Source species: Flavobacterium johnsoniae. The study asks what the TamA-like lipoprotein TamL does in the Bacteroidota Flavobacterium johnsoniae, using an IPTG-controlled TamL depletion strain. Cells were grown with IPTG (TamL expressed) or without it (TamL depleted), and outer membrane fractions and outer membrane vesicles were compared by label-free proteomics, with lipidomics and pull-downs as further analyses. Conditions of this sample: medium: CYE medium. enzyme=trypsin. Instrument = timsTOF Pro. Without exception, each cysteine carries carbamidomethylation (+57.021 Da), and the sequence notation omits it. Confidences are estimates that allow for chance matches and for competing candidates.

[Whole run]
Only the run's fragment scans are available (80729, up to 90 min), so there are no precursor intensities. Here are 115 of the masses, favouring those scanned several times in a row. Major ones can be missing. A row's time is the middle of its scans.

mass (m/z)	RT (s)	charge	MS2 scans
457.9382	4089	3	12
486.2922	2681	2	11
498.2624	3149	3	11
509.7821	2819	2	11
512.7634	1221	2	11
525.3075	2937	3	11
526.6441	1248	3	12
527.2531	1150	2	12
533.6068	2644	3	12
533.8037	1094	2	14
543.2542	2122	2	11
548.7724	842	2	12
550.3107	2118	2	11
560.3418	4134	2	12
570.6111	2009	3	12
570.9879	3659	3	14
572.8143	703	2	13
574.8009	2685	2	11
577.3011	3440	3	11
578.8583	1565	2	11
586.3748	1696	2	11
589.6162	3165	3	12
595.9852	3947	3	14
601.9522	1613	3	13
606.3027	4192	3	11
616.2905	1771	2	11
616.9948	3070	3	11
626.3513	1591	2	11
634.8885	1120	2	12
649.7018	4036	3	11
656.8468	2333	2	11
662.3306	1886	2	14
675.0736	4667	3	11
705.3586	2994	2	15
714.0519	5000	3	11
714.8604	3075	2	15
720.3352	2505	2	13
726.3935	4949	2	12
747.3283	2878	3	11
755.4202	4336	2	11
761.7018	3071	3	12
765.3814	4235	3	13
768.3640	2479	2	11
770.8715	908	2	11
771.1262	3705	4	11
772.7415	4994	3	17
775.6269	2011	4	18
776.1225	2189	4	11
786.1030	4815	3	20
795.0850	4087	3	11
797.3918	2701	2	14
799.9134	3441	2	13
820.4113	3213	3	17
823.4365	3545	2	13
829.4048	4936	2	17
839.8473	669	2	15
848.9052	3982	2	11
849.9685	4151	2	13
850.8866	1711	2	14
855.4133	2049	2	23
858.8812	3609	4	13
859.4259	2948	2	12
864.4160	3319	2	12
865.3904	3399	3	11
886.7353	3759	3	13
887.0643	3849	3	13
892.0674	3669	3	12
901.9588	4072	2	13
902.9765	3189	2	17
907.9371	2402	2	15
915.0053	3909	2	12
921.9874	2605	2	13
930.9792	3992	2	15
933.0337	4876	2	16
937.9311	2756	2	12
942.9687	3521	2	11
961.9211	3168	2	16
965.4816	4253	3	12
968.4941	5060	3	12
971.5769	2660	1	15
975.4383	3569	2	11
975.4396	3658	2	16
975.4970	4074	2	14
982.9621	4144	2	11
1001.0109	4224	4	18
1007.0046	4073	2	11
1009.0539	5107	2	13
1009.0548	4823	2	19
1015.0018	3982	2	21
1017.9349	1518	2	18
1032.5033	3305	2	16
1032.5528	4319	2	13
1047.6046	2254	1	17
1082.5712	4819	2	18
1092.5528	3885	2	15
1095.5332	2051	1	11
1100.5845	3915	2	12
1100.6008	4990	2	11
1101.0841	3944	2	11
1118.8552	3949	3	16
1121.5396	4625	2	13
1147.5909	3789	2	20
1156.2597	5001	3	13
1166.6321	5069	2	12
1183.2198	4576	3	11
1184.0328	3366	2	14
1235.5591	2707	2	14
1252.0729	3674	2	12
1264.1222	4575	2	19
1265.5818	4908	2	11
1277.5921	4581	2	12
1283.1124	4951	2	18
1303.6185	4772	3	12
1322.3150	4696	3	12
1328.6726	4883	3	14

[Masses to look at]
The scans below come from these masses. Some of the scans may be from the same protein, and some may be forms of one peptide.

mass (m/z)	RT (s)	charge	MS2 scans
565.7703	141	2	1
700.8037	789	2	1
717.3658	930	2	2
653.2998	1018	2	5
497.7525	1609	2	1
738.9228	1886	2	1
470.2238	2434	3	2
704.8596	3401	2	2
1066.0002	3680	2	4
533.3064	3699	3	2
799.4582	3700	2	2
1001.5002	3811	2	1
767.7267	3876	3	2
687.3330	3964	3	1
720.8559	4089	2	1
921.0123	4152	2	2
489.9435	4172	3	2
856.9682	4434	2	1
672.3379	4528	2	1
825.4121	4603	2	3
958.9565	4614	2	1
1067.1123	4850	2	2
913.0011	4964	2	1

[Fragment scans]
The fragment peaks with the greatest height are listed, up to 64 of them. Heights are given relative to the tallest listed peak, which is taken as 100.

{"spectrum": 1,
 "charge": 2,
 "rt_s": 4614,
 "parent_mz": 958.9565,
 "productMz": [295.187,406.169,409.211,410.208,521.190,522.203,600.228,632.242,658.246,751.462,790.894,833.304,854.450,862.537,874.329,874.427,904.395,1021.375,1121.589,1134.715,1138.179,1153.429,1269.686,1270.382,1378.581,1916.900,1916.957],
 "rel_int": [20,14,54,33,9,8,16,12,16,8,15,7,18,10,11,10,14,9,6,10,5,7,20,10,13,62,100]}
Identified fragments: nothing assigned
Suggested sequence: unknown

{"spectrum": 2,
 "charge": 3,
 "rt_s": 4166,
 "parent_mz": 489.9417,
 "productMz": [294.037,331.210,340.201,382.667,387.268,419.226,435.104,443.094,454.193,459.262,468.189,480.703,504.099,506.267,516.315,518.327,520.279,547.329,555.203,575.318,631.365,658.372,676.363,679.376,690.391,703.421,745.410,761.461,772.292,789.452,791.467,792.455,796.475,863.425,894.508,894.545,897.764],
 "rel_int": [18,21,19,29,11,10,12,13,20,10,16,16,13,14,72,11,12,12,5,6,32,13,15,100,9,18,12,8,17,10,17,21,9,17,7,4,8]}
Identified fragments: {"387.268": "y3 +IVR", "516.315": "y4 +E", "679.376": "y5 +Y", "792.455": "y6 +I", "575.318": "b5", "676.363": "b6 +T", "789.452": "b7 +I"}
Suggested sequence: KFVAETIYEIVR
Reliability: highly likely, 90%

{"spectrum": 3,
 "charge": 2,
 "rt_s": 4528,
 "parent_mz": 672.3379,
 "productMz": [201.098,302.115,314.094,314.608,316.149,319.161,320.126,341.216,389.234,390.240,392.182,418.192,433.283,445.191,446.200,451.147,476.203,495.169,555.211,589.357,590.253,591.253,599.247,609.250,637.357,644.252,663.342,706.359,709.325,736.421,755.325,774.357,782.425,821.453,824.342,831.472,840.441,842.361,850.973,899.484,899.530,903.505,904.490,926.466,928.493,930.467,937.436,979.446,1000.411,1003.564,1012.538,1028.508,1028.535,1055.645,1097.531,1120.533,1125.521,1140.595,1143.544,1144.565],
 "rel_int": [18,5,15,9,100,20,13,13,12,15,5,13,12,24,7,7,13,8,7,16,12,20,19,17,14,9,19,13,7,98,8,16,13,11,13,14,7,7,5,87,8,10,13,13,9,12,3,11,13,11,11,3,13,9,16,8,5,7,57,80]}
Identified fragments: {"389.234": "y3 +LEK", "589.357": "y5 +SI", "736.421": "y6 +F", "899.484": "y7 +Y", "1028.535": "y8 +E", "1143.544": "y9 +D", "316.149": "b3 +SID", "445.191": "b4 +E", "755.325": "b6 +YF", "842.361": "b7 +S", "590.253": "b5-H2O", "824.342": "b7-H2O", "937.436": "b8-H2O", "663.342": "prec-H2O^2+", "555.211": "internal-DEYF"}
Suggested sequence: SIDEYFSILEK
Reliability: almost certain, 99%

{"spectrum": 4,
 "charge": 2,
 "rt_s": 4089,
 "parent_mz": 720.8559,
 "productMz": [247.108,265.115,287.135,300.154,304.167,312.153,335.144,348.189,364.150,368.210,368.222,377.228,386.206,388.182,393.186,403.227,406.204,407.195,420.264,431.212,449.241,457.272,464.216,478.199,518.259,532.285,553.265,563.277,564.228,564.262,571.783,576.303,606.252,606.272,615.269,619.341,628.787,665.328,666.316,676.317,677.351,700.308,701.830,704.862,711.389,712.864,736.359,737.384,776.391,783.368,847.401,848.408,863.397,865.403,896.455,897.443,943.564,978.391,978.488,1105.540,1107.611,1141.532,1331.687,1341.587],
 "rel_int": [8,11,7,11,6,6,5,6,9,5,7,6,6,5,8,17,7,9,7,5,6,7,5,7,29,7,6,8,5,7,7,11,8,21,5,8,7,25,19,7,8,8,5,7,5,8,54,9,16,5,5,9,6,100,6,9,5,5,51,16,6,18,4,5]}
Identified fragments: {"304.167": "y2 +ER", "403.227": "y3 +V", "518.259": "y4 +D", "665.328": "y5 +F", "736.359": "y6 +A", "865.403": "y7 +E", "978.488": "y8 +L", "1141.532": "y9 +Y", "300.154": "b3 +VAE", "576.303": "b5 +YL", "776.391": "b7 +EA", "287.135": "y2-NH3", "386.206": "y3-NH3", "847.401": "y7-H2O", "364.150": "internal-AEY"}
Suggested sequence: VAEYLEAFDVER
Reliability: almost certain, 99%

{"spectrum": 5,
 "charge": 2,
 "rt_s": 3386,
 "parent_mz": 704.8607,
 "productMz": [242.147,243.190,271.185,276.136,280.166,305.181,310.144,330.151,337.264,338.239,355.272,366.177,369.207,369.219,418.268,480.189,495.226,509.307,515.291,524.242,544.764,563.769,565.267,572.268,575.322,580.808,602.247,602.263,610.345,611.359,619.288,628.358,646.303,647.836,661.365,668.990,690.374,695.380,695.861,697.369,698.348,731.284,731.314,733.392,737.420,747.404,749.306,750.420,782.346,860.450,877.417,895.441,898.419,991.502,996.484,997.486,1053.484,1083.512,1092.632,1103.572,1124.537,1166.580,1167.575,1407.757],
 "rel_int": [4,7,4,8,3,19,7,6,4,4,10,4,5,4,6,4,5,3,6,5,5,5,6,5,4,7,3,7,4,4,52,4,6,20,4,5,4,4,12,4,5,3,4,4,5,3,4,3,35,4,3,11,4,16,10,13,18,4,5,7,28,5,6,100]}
Identified fragments: nothing assigned
Suggested sequence: no confident match

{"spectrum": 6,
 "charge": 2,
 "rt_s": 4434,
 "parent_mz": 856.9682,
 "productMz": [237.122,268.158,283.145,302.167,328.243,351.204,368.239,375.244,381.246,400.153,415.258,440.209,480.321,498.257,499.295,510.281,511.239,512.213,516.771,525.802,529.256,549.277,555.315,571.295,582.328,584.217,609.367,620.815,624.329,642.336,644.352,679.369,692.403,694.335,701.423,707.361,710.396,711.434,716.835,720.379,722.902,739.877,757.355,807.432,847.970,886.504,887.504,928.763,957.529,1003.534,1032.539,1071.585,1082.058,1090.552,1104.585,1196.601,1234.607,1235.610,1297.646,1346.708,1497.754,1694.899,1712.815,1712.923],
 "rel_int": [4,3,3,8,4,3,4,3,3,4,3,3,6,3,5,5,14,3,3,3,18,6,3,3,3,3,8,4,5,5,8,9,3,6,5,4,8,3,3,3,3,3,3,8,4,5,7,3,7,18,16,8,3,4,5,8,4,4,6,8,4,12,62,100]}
Identified fragments: {"1003.534": "y9", "1104.585": "y10 +T", "1346.708": "y12 +IE", "807.432": "y15^2+ +PAV", "480.321": "b5", "609.367": "b6 +E", "692.403": "b7-H2O", "1090.552": "b11-H2O", "847.970": "prec-H2O^2+"}
Suggested sequence: VPAVIETPEGDFIGIR
Reliability: highly likely, 90%

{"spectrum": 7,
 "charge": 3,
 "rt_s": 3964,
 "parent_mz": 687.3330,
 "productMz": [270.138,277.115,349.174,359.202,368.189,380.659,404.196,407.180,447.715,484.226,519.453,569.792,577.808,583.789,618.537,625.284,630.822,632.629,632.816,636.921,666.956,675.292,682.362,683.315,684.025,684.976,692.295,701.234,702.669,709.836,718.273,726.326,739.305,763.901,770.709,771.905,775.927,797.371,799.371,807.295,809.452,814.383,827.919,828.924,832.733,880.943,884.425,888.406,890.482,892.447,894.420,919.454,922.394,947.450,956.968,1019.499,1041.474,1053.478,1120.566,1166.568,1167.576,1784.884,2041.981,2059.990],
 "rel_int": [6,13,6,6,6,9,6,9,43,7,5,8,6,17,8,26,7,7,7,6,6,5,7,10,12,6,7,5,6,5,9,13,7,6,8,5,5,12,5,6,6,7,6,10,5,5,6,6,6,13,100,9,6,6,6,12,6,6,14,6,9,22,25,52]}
Identified fragments: {"349.174": "y3 +SDK", "625.284": "y5 +FE", "726.326": "y6 +T", "797.371": "y7 +A", "894.420": "y8 +P", "447.715": "y8^2+", "1041.474": "y9 +F", "827.919": "y15^2+", "892.447": "y16^2+ +E", "956.968": "y17^2+ +E", "277.115": "b2 +FE", "1019.499": "b9", "1166.568": "b10 +F", "583.789": "b10^2+", "709.836": "b13-NH3^2+", "2059.990": "prec"}
Suggested sequence: FEEEGVKVTFPATFESDK
Reliability: almost certain, 99%

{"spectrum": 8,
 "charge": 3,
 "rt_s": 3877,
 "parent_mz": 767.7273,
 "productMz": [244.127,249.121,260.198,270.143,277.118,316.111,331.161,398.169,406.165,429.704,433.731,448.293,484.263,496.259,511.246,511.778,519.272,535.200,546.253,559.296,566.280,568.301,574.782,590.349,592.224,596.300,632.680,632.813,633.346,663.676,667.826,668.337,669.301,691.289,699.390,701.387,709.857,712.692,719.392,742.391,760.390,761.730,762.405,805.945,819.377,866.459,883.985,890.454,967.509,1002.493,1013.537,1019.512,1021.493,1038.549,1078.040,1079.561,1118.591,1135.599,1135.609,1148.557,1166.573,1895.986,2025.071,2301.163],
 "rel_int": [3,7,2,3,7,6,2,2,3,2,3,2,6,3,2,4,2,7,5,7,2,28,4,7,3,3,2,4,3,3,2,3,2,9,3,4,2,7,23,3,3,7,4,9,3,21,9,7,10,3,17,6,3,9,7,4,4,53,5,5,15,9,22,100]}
Against scan 7, the neutral mass is about 241.18 Da heavier. The peaks in common include that scan's b2, b9 and b10. Moved by the same mass: that scan's y3 to 590.349 (y5 here), y5 to 866.459 (y7 here), y6 to 967.509 (y8 here), y7 to 1038.549 (y9 here), y8 to 1135.599 (y10 here).
Identified fragments: {"260.198": "y2 +IK", "590.349": "y5 +SDK", "719.392": "y6 +E", "866.459": "y7 +F", "433.731": "y7^2+", "967.509": "y8 +T", "484.263": "y8^2+", "1038.549": "y9 +A", "1135.599": "y10 +P", "568.301": "y10^2+", "805.945": "y14^2+", "883.985": "y16^2+ +GV", "1895.986": "y17 +E", "2025.071": "y18 +E", "277.118": "b2 +FE", "406.165": "b3 +E", "535.200": "b4 +E", "592.224": "b5 +G", "691.289": "b6 +V", "819.377": "b7 +K", "1019.512": "b9 +VT", "1166.573": "b10 +F", "667.826": "b12^2+ +PA", "1021.493": "b18^2+", "1078.040": "b19^2+ +I", "701.387": "y6-H2O", "1118.591": "y10-NH3", "559.296": "y10-H2O^2+", "1002.493": "b9-NH3", "1148.557": "b10-H2O", "574.782": "b10-H2O^2+", "709.857": "b13-NH3^2+", "249.121": "a2", "761.730": "prec-H2O^3+", "2301.163": "prec", "244.127": "internal-DK", "270.143": "internal-PAT", "316.111": "internal-EEG", "331.161": "internal-SDK", "546.253": "internal-PATFE"}
Suggested sequence: FEEEGVKVTFPATFESDKIK
Reliability: almost certain, 99%

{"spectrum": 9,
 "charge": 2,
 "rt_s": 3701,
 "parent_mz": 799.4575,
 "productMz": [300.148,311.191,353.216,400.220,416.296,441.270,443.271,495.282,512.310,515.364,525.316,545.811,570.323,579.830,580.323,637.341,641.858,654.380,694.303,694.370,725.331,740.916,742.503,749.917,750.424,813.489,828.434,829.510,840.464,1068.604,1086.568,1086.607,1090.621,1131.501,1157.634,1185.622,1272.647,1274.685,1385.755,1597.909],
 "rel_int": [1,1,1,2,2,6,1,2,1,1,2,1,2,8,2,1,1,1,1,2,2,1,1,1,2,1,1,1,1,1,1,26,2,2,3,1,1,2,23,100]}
Identified fragments: {"416.296": "y3 +LKR", "515.364": "y4 +V", "742.503": "y7 +GLG", "829.510": "y8 +S", "495.282": "y9^2+ +C", "1086.607": "y10 +P", "1157.634": "y11 +A", "1385.755": "y13 +ID", "749.917": "y14^2+ +L", "441.270": "b4", "512.310": "b5 +A", "1068.604": "y10-H2O", "570.323": "y11-H2O^2+", "740.916": "y14-H2O^2+", "1597.909": "prec", "750.424": "y14^2+ isotope"}
Suggested sequence: VLIDAPCSGLGVLKR
Reliability: almost certain, 99%

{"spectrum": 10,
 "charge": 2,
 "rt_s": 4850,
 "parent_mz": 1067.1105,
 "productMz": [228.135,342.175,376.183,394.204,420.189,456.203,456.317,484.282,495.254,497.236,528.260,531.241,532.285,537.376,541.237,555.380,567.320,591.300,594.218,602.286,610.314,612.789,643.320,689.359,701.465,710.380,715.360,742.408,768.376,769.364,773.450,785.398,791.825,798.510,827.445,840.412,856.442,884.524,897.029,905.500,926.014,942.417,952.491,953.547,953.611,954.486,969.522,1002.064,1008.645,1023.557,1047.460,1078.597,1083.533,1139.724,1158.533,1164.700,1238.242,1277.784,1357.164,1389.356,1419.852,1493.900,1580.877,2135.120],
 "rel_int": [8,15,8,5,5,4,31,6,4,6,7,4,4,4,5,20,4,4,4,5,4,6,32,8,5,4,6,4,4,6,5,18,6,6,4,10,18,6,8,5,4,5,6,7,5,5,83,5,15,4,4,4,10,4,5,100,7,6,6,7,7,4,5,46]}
Identified fragments: {"456.317": "y4", "555.380": "y5 +V", "953.611": "y9", "1164.700": "y11 +PN", "1277.784": "y12 +L", "1419.852": "y14 +AA", "953.547": "y19^2+", "228.135": "b2 +NI", "342.175": "b3 +N", "643.320": "b6 +LGM", "785.398": "b8 +AA", "856.442": "b9 +A", "969.522": "b10 +L", "495.254": "b5-NH3", "768.376": "b8-NH3", "952.491": "b10-NH3", "497.236": "internal-PNGN(deam)L"}
Suggested sequence: NINLGMAAALPNGN(deam)LIVPVIK
Reliability: more likely than not, 65%
Runners-up: NINLGMAAALPN(deam)GNLIVPVIK - less likely, 30%
Too few site-determining ions to place the modification firmly.

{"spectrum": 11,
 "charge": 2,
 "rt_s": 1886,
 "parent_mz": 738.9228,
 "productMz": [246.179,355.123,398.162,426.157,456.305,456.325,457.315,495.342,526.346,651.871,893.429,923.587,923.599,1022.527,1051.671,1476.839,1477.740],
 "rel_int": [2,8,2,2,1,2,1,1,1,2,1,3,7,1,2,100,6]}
Identified fragments: {"456.325": "y4", "1476.839": "prec"}
Suggested sequence: IPASELNPAQPVLK
Reliability: about even, 55%

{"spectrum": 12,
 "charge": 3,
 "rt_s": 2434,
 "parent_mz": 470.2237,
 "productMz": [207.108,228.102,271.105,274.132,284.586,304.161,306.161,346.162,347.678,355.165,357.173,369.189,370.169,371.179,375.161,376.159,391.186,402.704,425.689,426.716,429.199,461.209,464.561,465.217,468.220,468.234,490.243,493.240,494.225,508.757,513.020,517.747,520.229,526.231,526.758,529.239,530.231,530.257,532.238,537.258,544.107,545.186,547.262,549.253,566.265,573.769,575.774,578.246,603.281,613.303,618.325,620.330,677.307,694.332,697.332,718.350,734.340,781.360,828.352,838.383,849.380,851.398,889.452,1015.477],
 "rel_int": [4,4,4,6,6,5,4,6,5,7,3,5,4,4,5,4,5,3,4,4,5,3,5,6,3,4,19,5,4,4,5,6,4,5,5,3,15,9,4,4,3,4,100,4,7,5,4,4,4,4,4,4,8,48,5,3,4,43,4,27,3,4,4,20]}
Identified fragments: nothing assigned
Suggested sequence: none found

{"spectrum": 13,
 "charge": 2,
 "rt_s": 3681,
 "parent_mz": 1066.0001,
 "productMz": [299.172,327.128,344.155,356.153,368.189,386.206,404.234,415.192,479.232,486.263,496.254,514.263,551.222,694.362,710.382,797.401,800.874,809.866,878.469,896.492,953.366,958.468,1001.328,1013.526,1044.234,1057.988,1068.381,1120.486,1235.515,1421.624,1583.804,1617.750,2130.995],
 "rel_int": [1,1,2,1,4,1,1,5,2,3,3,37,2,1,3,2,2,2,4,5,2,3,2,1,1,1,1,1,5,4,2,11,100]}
Identified fragments: {"1120.486": "y10", "1235.515": "y11 +N(deam)", "1421.624": "y13 +SV", "1617.750": "y15 +PV", "958.468": "y18^2+ +QAV", "344.155": "b3 +SQQ", "415.192": "b4 +A", "514.263": "b5 +V", "710.382": "b7 +PV", "797.401": "b8 +S", "896.492": "b9 +V", "800.874": "y15-NH3^2+", "327.128": "b3-NH3", "496.254": "b5-H2O", "878.469": "b9-H2O", "486.263": "a5", "2130.995": "prec", "299.172": "internal-QAV"}
Suggested sequence: SQQAVPVSVN(deam)GGDEIVEMDR
Reliability: about even, 40%

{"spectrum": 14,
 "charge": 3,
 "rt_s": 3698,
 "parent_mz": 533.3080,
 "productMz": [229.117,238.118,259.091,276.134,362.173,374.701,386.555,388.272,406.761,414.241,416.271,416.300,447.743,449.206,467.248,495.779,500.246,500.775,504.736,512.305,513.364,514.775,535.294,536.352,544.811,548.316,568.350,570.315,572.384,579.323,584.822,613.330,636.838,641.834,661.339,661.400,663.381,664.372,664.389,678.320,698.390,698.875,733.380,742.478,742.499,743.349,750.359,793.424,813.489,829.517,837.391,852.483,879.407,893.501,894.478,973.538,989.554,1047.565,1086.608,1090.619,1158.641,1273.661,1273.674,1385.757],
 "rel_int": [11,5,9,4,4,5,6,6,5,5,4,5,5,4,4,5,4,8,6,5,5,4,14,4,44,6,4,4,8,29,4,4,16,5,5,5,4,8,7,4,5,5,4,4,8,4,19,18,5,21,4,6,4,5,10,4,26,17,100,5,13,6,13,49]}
Same neutral mass as scan 9, in a different charge state and at about the same time. Shared peaks include scan 9's b5, y3, y7, y8, y10 and y13.
Identified fragments: {"416.300": "y3 +LKR", "572.384": "y5 +GV", "742.499": "y7 +GL", "829.517": "y8 +S", "989.554": "y9 +C", "1086.608": "y10 +P", "579.323": "y11^2+ +A", "636.838": "y12^2+ +D", "1385.757": "y13 +I", "512.305": "b5", "535.294": "y10-NH3^2+", "570.315": "y11-H2O^2+", "229.117": "internal-ID"}
Suggested sequence: VLIDAPCSGLGVLKR
Reliability: almost certain, 99%

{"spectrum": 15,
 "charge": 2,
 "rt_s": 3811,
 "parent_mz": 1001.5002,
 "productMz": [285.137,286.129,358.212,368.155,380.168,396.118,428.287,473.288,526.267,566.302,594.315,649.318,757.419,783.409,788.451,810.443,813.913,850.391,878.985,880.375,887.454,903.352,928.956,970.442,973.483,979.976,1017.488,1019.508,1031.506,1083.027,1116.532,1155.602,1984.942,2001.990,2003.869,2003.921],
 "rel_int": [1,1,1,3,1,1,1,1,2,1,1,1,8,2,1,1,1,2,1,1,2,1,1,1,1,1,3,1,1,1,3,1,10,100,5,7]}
Identified fragments: {"757.419": "y7", "1017.488": "y9 +ME", "285.137": "b2 +HF", "526.267": "b4 +LQ", "783.409": "b7 +SGL", "1116.532": "b10 +MAM", "2001.990": "prec"}
Suggested sequence: HFLQSGLMAMEPQTGNIK
Reliability: highly likely, 90%

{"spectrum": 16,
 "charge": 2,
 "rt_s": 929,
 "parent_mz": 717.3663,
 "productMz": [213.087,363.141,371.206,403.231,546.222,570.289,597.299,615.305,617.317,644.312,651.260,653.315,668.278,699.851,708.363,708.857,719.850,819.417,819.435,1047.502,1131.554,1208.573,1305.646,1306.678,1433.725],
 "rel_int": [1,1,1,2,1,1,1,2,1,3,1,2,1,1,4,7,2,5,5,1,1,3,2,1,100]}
Identified fragments: {"403.231": "y3 +QQK", "615.305": "y5 +PD", "1208.573": "y10", "1305.646": "y11 +P", "653.315": "y11^2+", "819.417": "b7", "644.312": "b11^2+", "597.299": "y5-H2O", "371.206": "b3-H2O", "708.363": "prec-H2O^2+", "708.857": "prec-NH3^2+", "1433.725": "prec"}
Suggested sequence: KPYSELTPDQQK
Reliability: highly likely, 90%

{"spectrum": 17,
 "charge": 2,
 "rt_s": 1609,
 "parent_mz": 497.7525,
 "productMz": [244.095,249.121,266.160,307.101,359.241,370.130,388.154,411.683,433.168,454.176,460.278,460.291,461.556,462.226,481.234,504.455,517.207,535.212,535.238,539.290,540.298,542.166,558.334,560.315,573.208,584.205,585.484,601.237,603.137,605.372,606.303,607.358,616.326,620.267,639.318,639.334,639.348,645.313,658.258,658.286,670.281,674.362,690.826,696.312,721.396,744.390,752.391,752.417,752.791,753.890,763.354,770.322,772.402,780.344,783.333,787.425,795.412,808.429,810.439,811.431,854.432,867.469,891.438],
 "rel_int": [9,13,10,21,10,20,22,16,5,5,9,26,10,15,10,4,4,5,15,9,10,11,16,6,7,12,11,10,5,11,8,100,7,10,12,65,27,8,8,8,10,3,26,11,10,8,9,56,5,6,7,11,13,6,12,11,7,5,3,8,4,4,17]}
Identified fragments: {"359.241": "y3 +IAR", "460.291": "y4 +T", "607.358": "y5 +F", "721.396": "y6 +N", "808.429": "y7 +S", "388.154": "b4", "535.212": "b5 +F", "370.130": "b4-H2O", "517.207": "b5-H2O"}
Suggested sequence: EGSNFTIAR
Reliability: almost certain, 99%

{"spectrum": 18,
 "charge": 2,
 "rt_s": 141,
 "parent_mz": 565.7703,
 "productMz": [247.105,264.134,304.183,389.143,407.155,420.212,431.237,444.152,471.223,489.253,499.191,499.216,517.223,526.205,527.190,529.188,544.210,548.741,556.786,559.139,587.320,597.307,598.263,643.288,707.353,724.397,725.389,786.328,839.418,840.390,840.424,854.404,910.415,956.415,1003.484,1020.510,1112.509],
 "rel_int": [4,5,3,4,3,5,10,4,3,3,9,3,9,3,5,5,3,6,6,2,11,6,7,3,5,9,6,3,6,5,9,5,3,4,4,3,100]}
Identified fragments: {"431.237": "y4", "587.320": "y6 +VG", "724.397": "y7 +H", "839.418": "y8 +D", "420.212": "y8^2+", "407.155": "b3 +QYD", "544.210": "b4 +H", "643.288": "b5 +V", "956.415": "b9", "471.223": "y5-NH3", "707.353": "y7-NH3", "389.143": "b3-H2O", "526.205": "b4-H2O", "527.190": "b4-NH3", "264.134": "a2"}
Suggested sequence: QYDHVGQGAR
Reliability: almost certain, 99%

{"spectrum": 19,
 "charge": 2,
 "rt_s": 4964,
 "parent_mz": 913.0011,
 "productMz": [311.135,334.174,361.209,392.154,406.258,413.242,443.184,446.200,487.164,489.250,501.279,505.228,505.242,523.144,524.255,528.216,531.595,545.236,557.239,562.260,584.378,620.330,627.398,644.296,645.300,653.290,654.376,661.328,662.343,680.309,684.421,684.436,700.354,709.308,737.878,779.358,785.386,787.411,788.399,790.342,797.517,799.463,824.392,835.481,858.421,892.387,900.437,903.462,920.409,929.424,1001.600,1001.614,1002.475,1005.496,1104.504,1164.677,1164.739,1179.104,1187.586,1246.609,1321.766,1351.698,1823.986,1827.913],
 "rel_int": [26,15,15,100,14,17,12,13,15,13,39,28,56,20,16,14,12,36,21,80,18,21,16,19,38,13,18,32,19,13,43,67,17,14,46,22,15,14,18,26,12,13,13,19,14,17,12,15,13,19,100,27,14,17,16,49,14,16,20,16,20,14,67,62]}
Identified fragments: {"361.209": "y3 +VDK", "684.436": "y6 +PLI", "797.517": "y7 +L", "1001.600": "y9 +GF", "1164.677": "y10 +Y", "392.154": "b3 +NNY", "505.242": "b4 +I", "562.260": "b5 +G", "661.328": "b6 +V", "824.392": "b7 +Y", "1351.698": "b12", "545.236": "b5-NH3", "644.296": "b6-NH3", "334.174": "internal-YIG"}
Suggested sequence: NNYIGVYGFLPLIVDK
Reliability: almost certain, 99%

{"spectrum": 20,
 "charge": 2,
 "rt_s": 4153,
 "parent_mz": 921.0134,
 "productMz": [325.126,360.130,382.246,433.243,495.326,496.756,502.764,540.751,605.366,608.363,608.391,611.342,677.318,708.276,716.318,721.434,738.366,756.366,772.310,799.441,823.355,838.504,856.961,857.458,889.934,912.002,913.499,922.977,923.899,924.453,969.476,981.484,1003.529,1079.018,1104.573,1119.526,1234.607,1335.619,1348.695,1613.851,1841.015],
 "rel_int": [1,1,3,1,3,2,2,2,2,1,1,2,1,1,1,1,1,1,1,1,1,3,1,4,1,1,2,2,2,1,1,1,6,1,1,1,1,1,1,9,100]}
Identified fragments: {"605.366": "y5", "1003.529": "y9", "1104.573": "y10 +T", "1613.851": "y15", "856.961": "y16^2+ +V", "495.326": "b5", "838.504": "b8 +IET", "912.002": "prec-H2O^2+", "1841.015": "prec"}
Suggested sequence: KVPAVIETPEGDFIGIR
Reliability: highly likely, 90%

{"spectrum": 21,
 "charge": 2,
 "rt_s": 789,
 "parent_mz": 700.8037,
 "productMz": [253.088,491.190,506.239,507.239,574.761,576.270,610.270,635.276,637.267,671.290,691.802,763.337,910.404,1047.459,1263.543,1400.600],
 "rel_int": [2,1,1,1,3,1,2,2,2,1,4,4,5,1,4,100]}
Identified fragments: {"506.239": "y4", "635.276": "y5 +E", "763.337": "y6 +Q", "910.404": "y7 +F", "1047.459": "y8 +H", "574.761": "y9^2+ +T", "1263.543": "y10 +D", "491.190": "b4", "691.802": "prec-H2O^2+", "1400.600": "prec"}
Suggested sequence: HDTHFQEEMAR
Reliability: almost certain, 99%

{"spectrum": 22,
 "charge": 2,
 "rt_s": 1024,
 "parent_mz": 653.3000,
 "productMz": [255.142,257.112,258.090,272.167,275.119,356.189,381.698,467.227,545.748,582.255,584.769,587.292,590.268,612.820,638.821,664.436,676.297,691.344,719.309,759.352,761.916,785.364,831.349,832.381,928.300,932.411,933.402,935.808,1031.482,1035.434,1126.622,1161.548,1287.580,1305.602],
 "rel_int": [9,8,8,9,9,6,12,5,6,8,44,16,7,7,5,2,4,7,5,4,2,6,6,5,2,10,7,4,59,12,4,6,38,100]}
Identified fragments: {"272.167": "y2 +PR", "587.292": "y4 +WE", "831.349": "y6 +ED", "932.411": "y7 +T", "1031.482": "y8 +V", "584.769": "y9^2+ +H", "719.309": "b6", "255.142": "y2-NH3", "257.112": "b2-H2O", "356.189": "b3-H2O", "467.227": "internal-HVTE"}
Suggested sequence: HHVTEDWEPR
Reliability: almost certain, 99%

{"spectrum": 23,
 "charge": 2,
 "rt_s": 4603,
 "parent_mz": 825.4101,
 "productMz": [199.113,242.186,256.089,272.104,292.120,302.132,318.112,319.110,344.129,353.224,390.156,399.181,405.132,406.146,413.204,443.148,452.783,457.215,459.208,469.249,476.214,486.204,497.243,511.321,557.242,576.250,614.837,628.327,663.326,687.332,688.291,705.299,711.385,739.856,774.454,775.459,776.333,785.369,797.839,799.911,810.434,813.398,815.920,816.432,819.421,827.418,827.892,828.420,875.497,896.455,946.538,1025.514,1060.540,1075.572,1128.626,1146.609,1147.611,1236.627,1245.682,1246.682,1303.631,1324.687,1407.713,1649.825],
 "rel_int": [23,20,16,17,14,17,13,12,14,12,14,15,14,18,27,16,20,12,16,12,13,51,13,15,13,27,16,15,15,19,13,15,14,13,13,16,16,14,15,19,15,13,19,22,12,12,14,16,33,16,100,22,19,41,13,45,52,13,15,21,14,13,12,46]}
Identified fragments: {"774.454": "y6", "875.497": "y7 +T", "946.538": "y8 +A", "1075.572": "y9 +E", "1146.609": "y10 +A", "1245.682": "y11 +V", "318.112": "b3 +MGE", "242.186": "y2-H2O", "1128.626": "y10-H2O", "614.837": "y11-NH3^2+", "486.204": "b5-H2O", "557.242": "b6-H2O", "1649.825": "prec", "302.132": "internal-EAT", "1147.611": "y10 isotope", "1246.682": "y11 isotope"}
Suggested sequence: MGESVAEATITNWLK
Reliability: almost certain, 99%

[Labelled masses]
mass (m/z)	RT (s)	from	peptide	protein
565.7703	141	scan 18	QYDHVGQGAR	mrcA
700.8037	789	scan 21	HDTHFQEEMAR	Cytochrome C oxidase Cbb3 (A5FGU4)
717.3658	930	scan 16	KPYSELTPDQQK	Uncharacterized protein (A0A1M5G1Z9)
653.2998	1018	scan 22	HHVTEDWEPR	mrcA
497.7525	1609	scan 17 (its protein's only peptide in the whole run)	EGSNFTIAR	Hypothetical lipoprotein (A5FFD2) (rests on one peptide)
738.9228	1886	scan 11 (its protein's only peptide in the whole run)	IPASELNPAQPVLK (uncertain)	Uncharacterized protein (A5FEU8), if the peptide is right (rests on one peptide)
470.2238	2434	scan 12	unassigned	-
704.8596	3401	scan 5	unassigned	-
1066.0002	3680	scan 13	SQQAVPVSVN(deam)GGDEIVEMDR (only a guess)	Dihydrolipoamide acetyltransferase component of pyruvate dehydrogenase complex (A5F9X8), if the peptide is right
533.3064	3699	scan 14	VLIDAPCSGLGVLKR	16S rRNA (Cytosine967-C5)-methyltransferase (A0A1M5J1I5)
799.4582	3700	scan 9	VLIDAPCSGLGVLKR	16S rRNA (Cytosine967-C5)-methyltransferase (A0A1M5J1I5)
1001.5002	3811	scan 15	HFLQSGLMAMEPQTGNIK	mrcA
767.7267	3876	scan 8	FEEEGVKVTFPATFESDKIK	Cytochrome C oxidase Cbb3 (A5FGU4)
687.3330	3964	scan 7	FEEEGVKVTFPATFESDK	Cytochrome C oxidase Cbb3 (A5FGU4)
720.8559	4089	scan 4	VAEYLEAFDVER	Dihydrolipoamide acetyltransferase component of pyruvate dehydrogenase complex (A5F9X8)
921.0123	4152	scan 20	KVPAVIETPEGDFIGIR	Dihydrolipoamide acetyltransferase component of pyruvate dehydrogenase complex (A5F9X8)
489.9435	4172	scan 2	KFVAETIYEIVR	16S rRNA (Cytosine967-C5)-methyltransferase (A0A1M5J1I5)
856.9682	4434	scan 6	VPAVIETPEGDFIGIR	Dihydrolipoamide acetyltransferase component of pyruvate dehydrogenase complex (A5F9X8)
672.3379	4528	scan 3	SIDEYFSILEK	Helix-turn-helix domain protein (A5FEA4)
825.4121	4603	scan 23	MGESVAEATITNWLK	Dihydrolipoamide acetyltransferase component of pyruvate dehydrogenase complex (A5F9X8)
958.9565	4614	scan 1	unassigned	-
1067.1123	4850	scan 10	NINLGMAAALPNGN(deam)LIVPVIK (site uncertain)	Dihydrolipoamide acetyltransferase component of pyruvate dehydrogenase complex (A5F9X8)
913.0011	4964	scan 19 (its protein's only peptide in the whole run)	NNYIGVYGFLPLIVDK	Outer membrane protein beta-barrel domain-containing protein (A5FDB6) (rests on one peptide)

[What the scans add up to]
- Scans 2, 9 and 14: 2 peptides of 16S rRNA (Cytosine967-C5)-methyltransferase (SAMN05444388_102336, A0A1M5J1I5). These scans cover residues 45-56 and 298-312 of its 404 residues.
- Scans 4, 6, 10, 20 and 23: 5 peptides of Dihydrolipoamide acetyltransferase component of pyruvate dehydrogenase complex (Fjoh_4988, A5F9X8). These scans cover residues 11-25, 308-328, 396-412 and 438-449 of its 451 residues. Scan 13 may belong here too.
- Scans 7, 8 and 21: 3 peptides of Cytochrome C oxidase Cbb3 (Fjoh_2540, A5FGU4). These scans cover residues 45-55 and 70-89 of its 149 residues.
- Scans 15, 18 and 22: 3 peptides of Penicillin-binding protein 1A (mrcA, Q8KRN9). These scans cover residues 421-438, 450-459 and 497-506 of its 768 residues.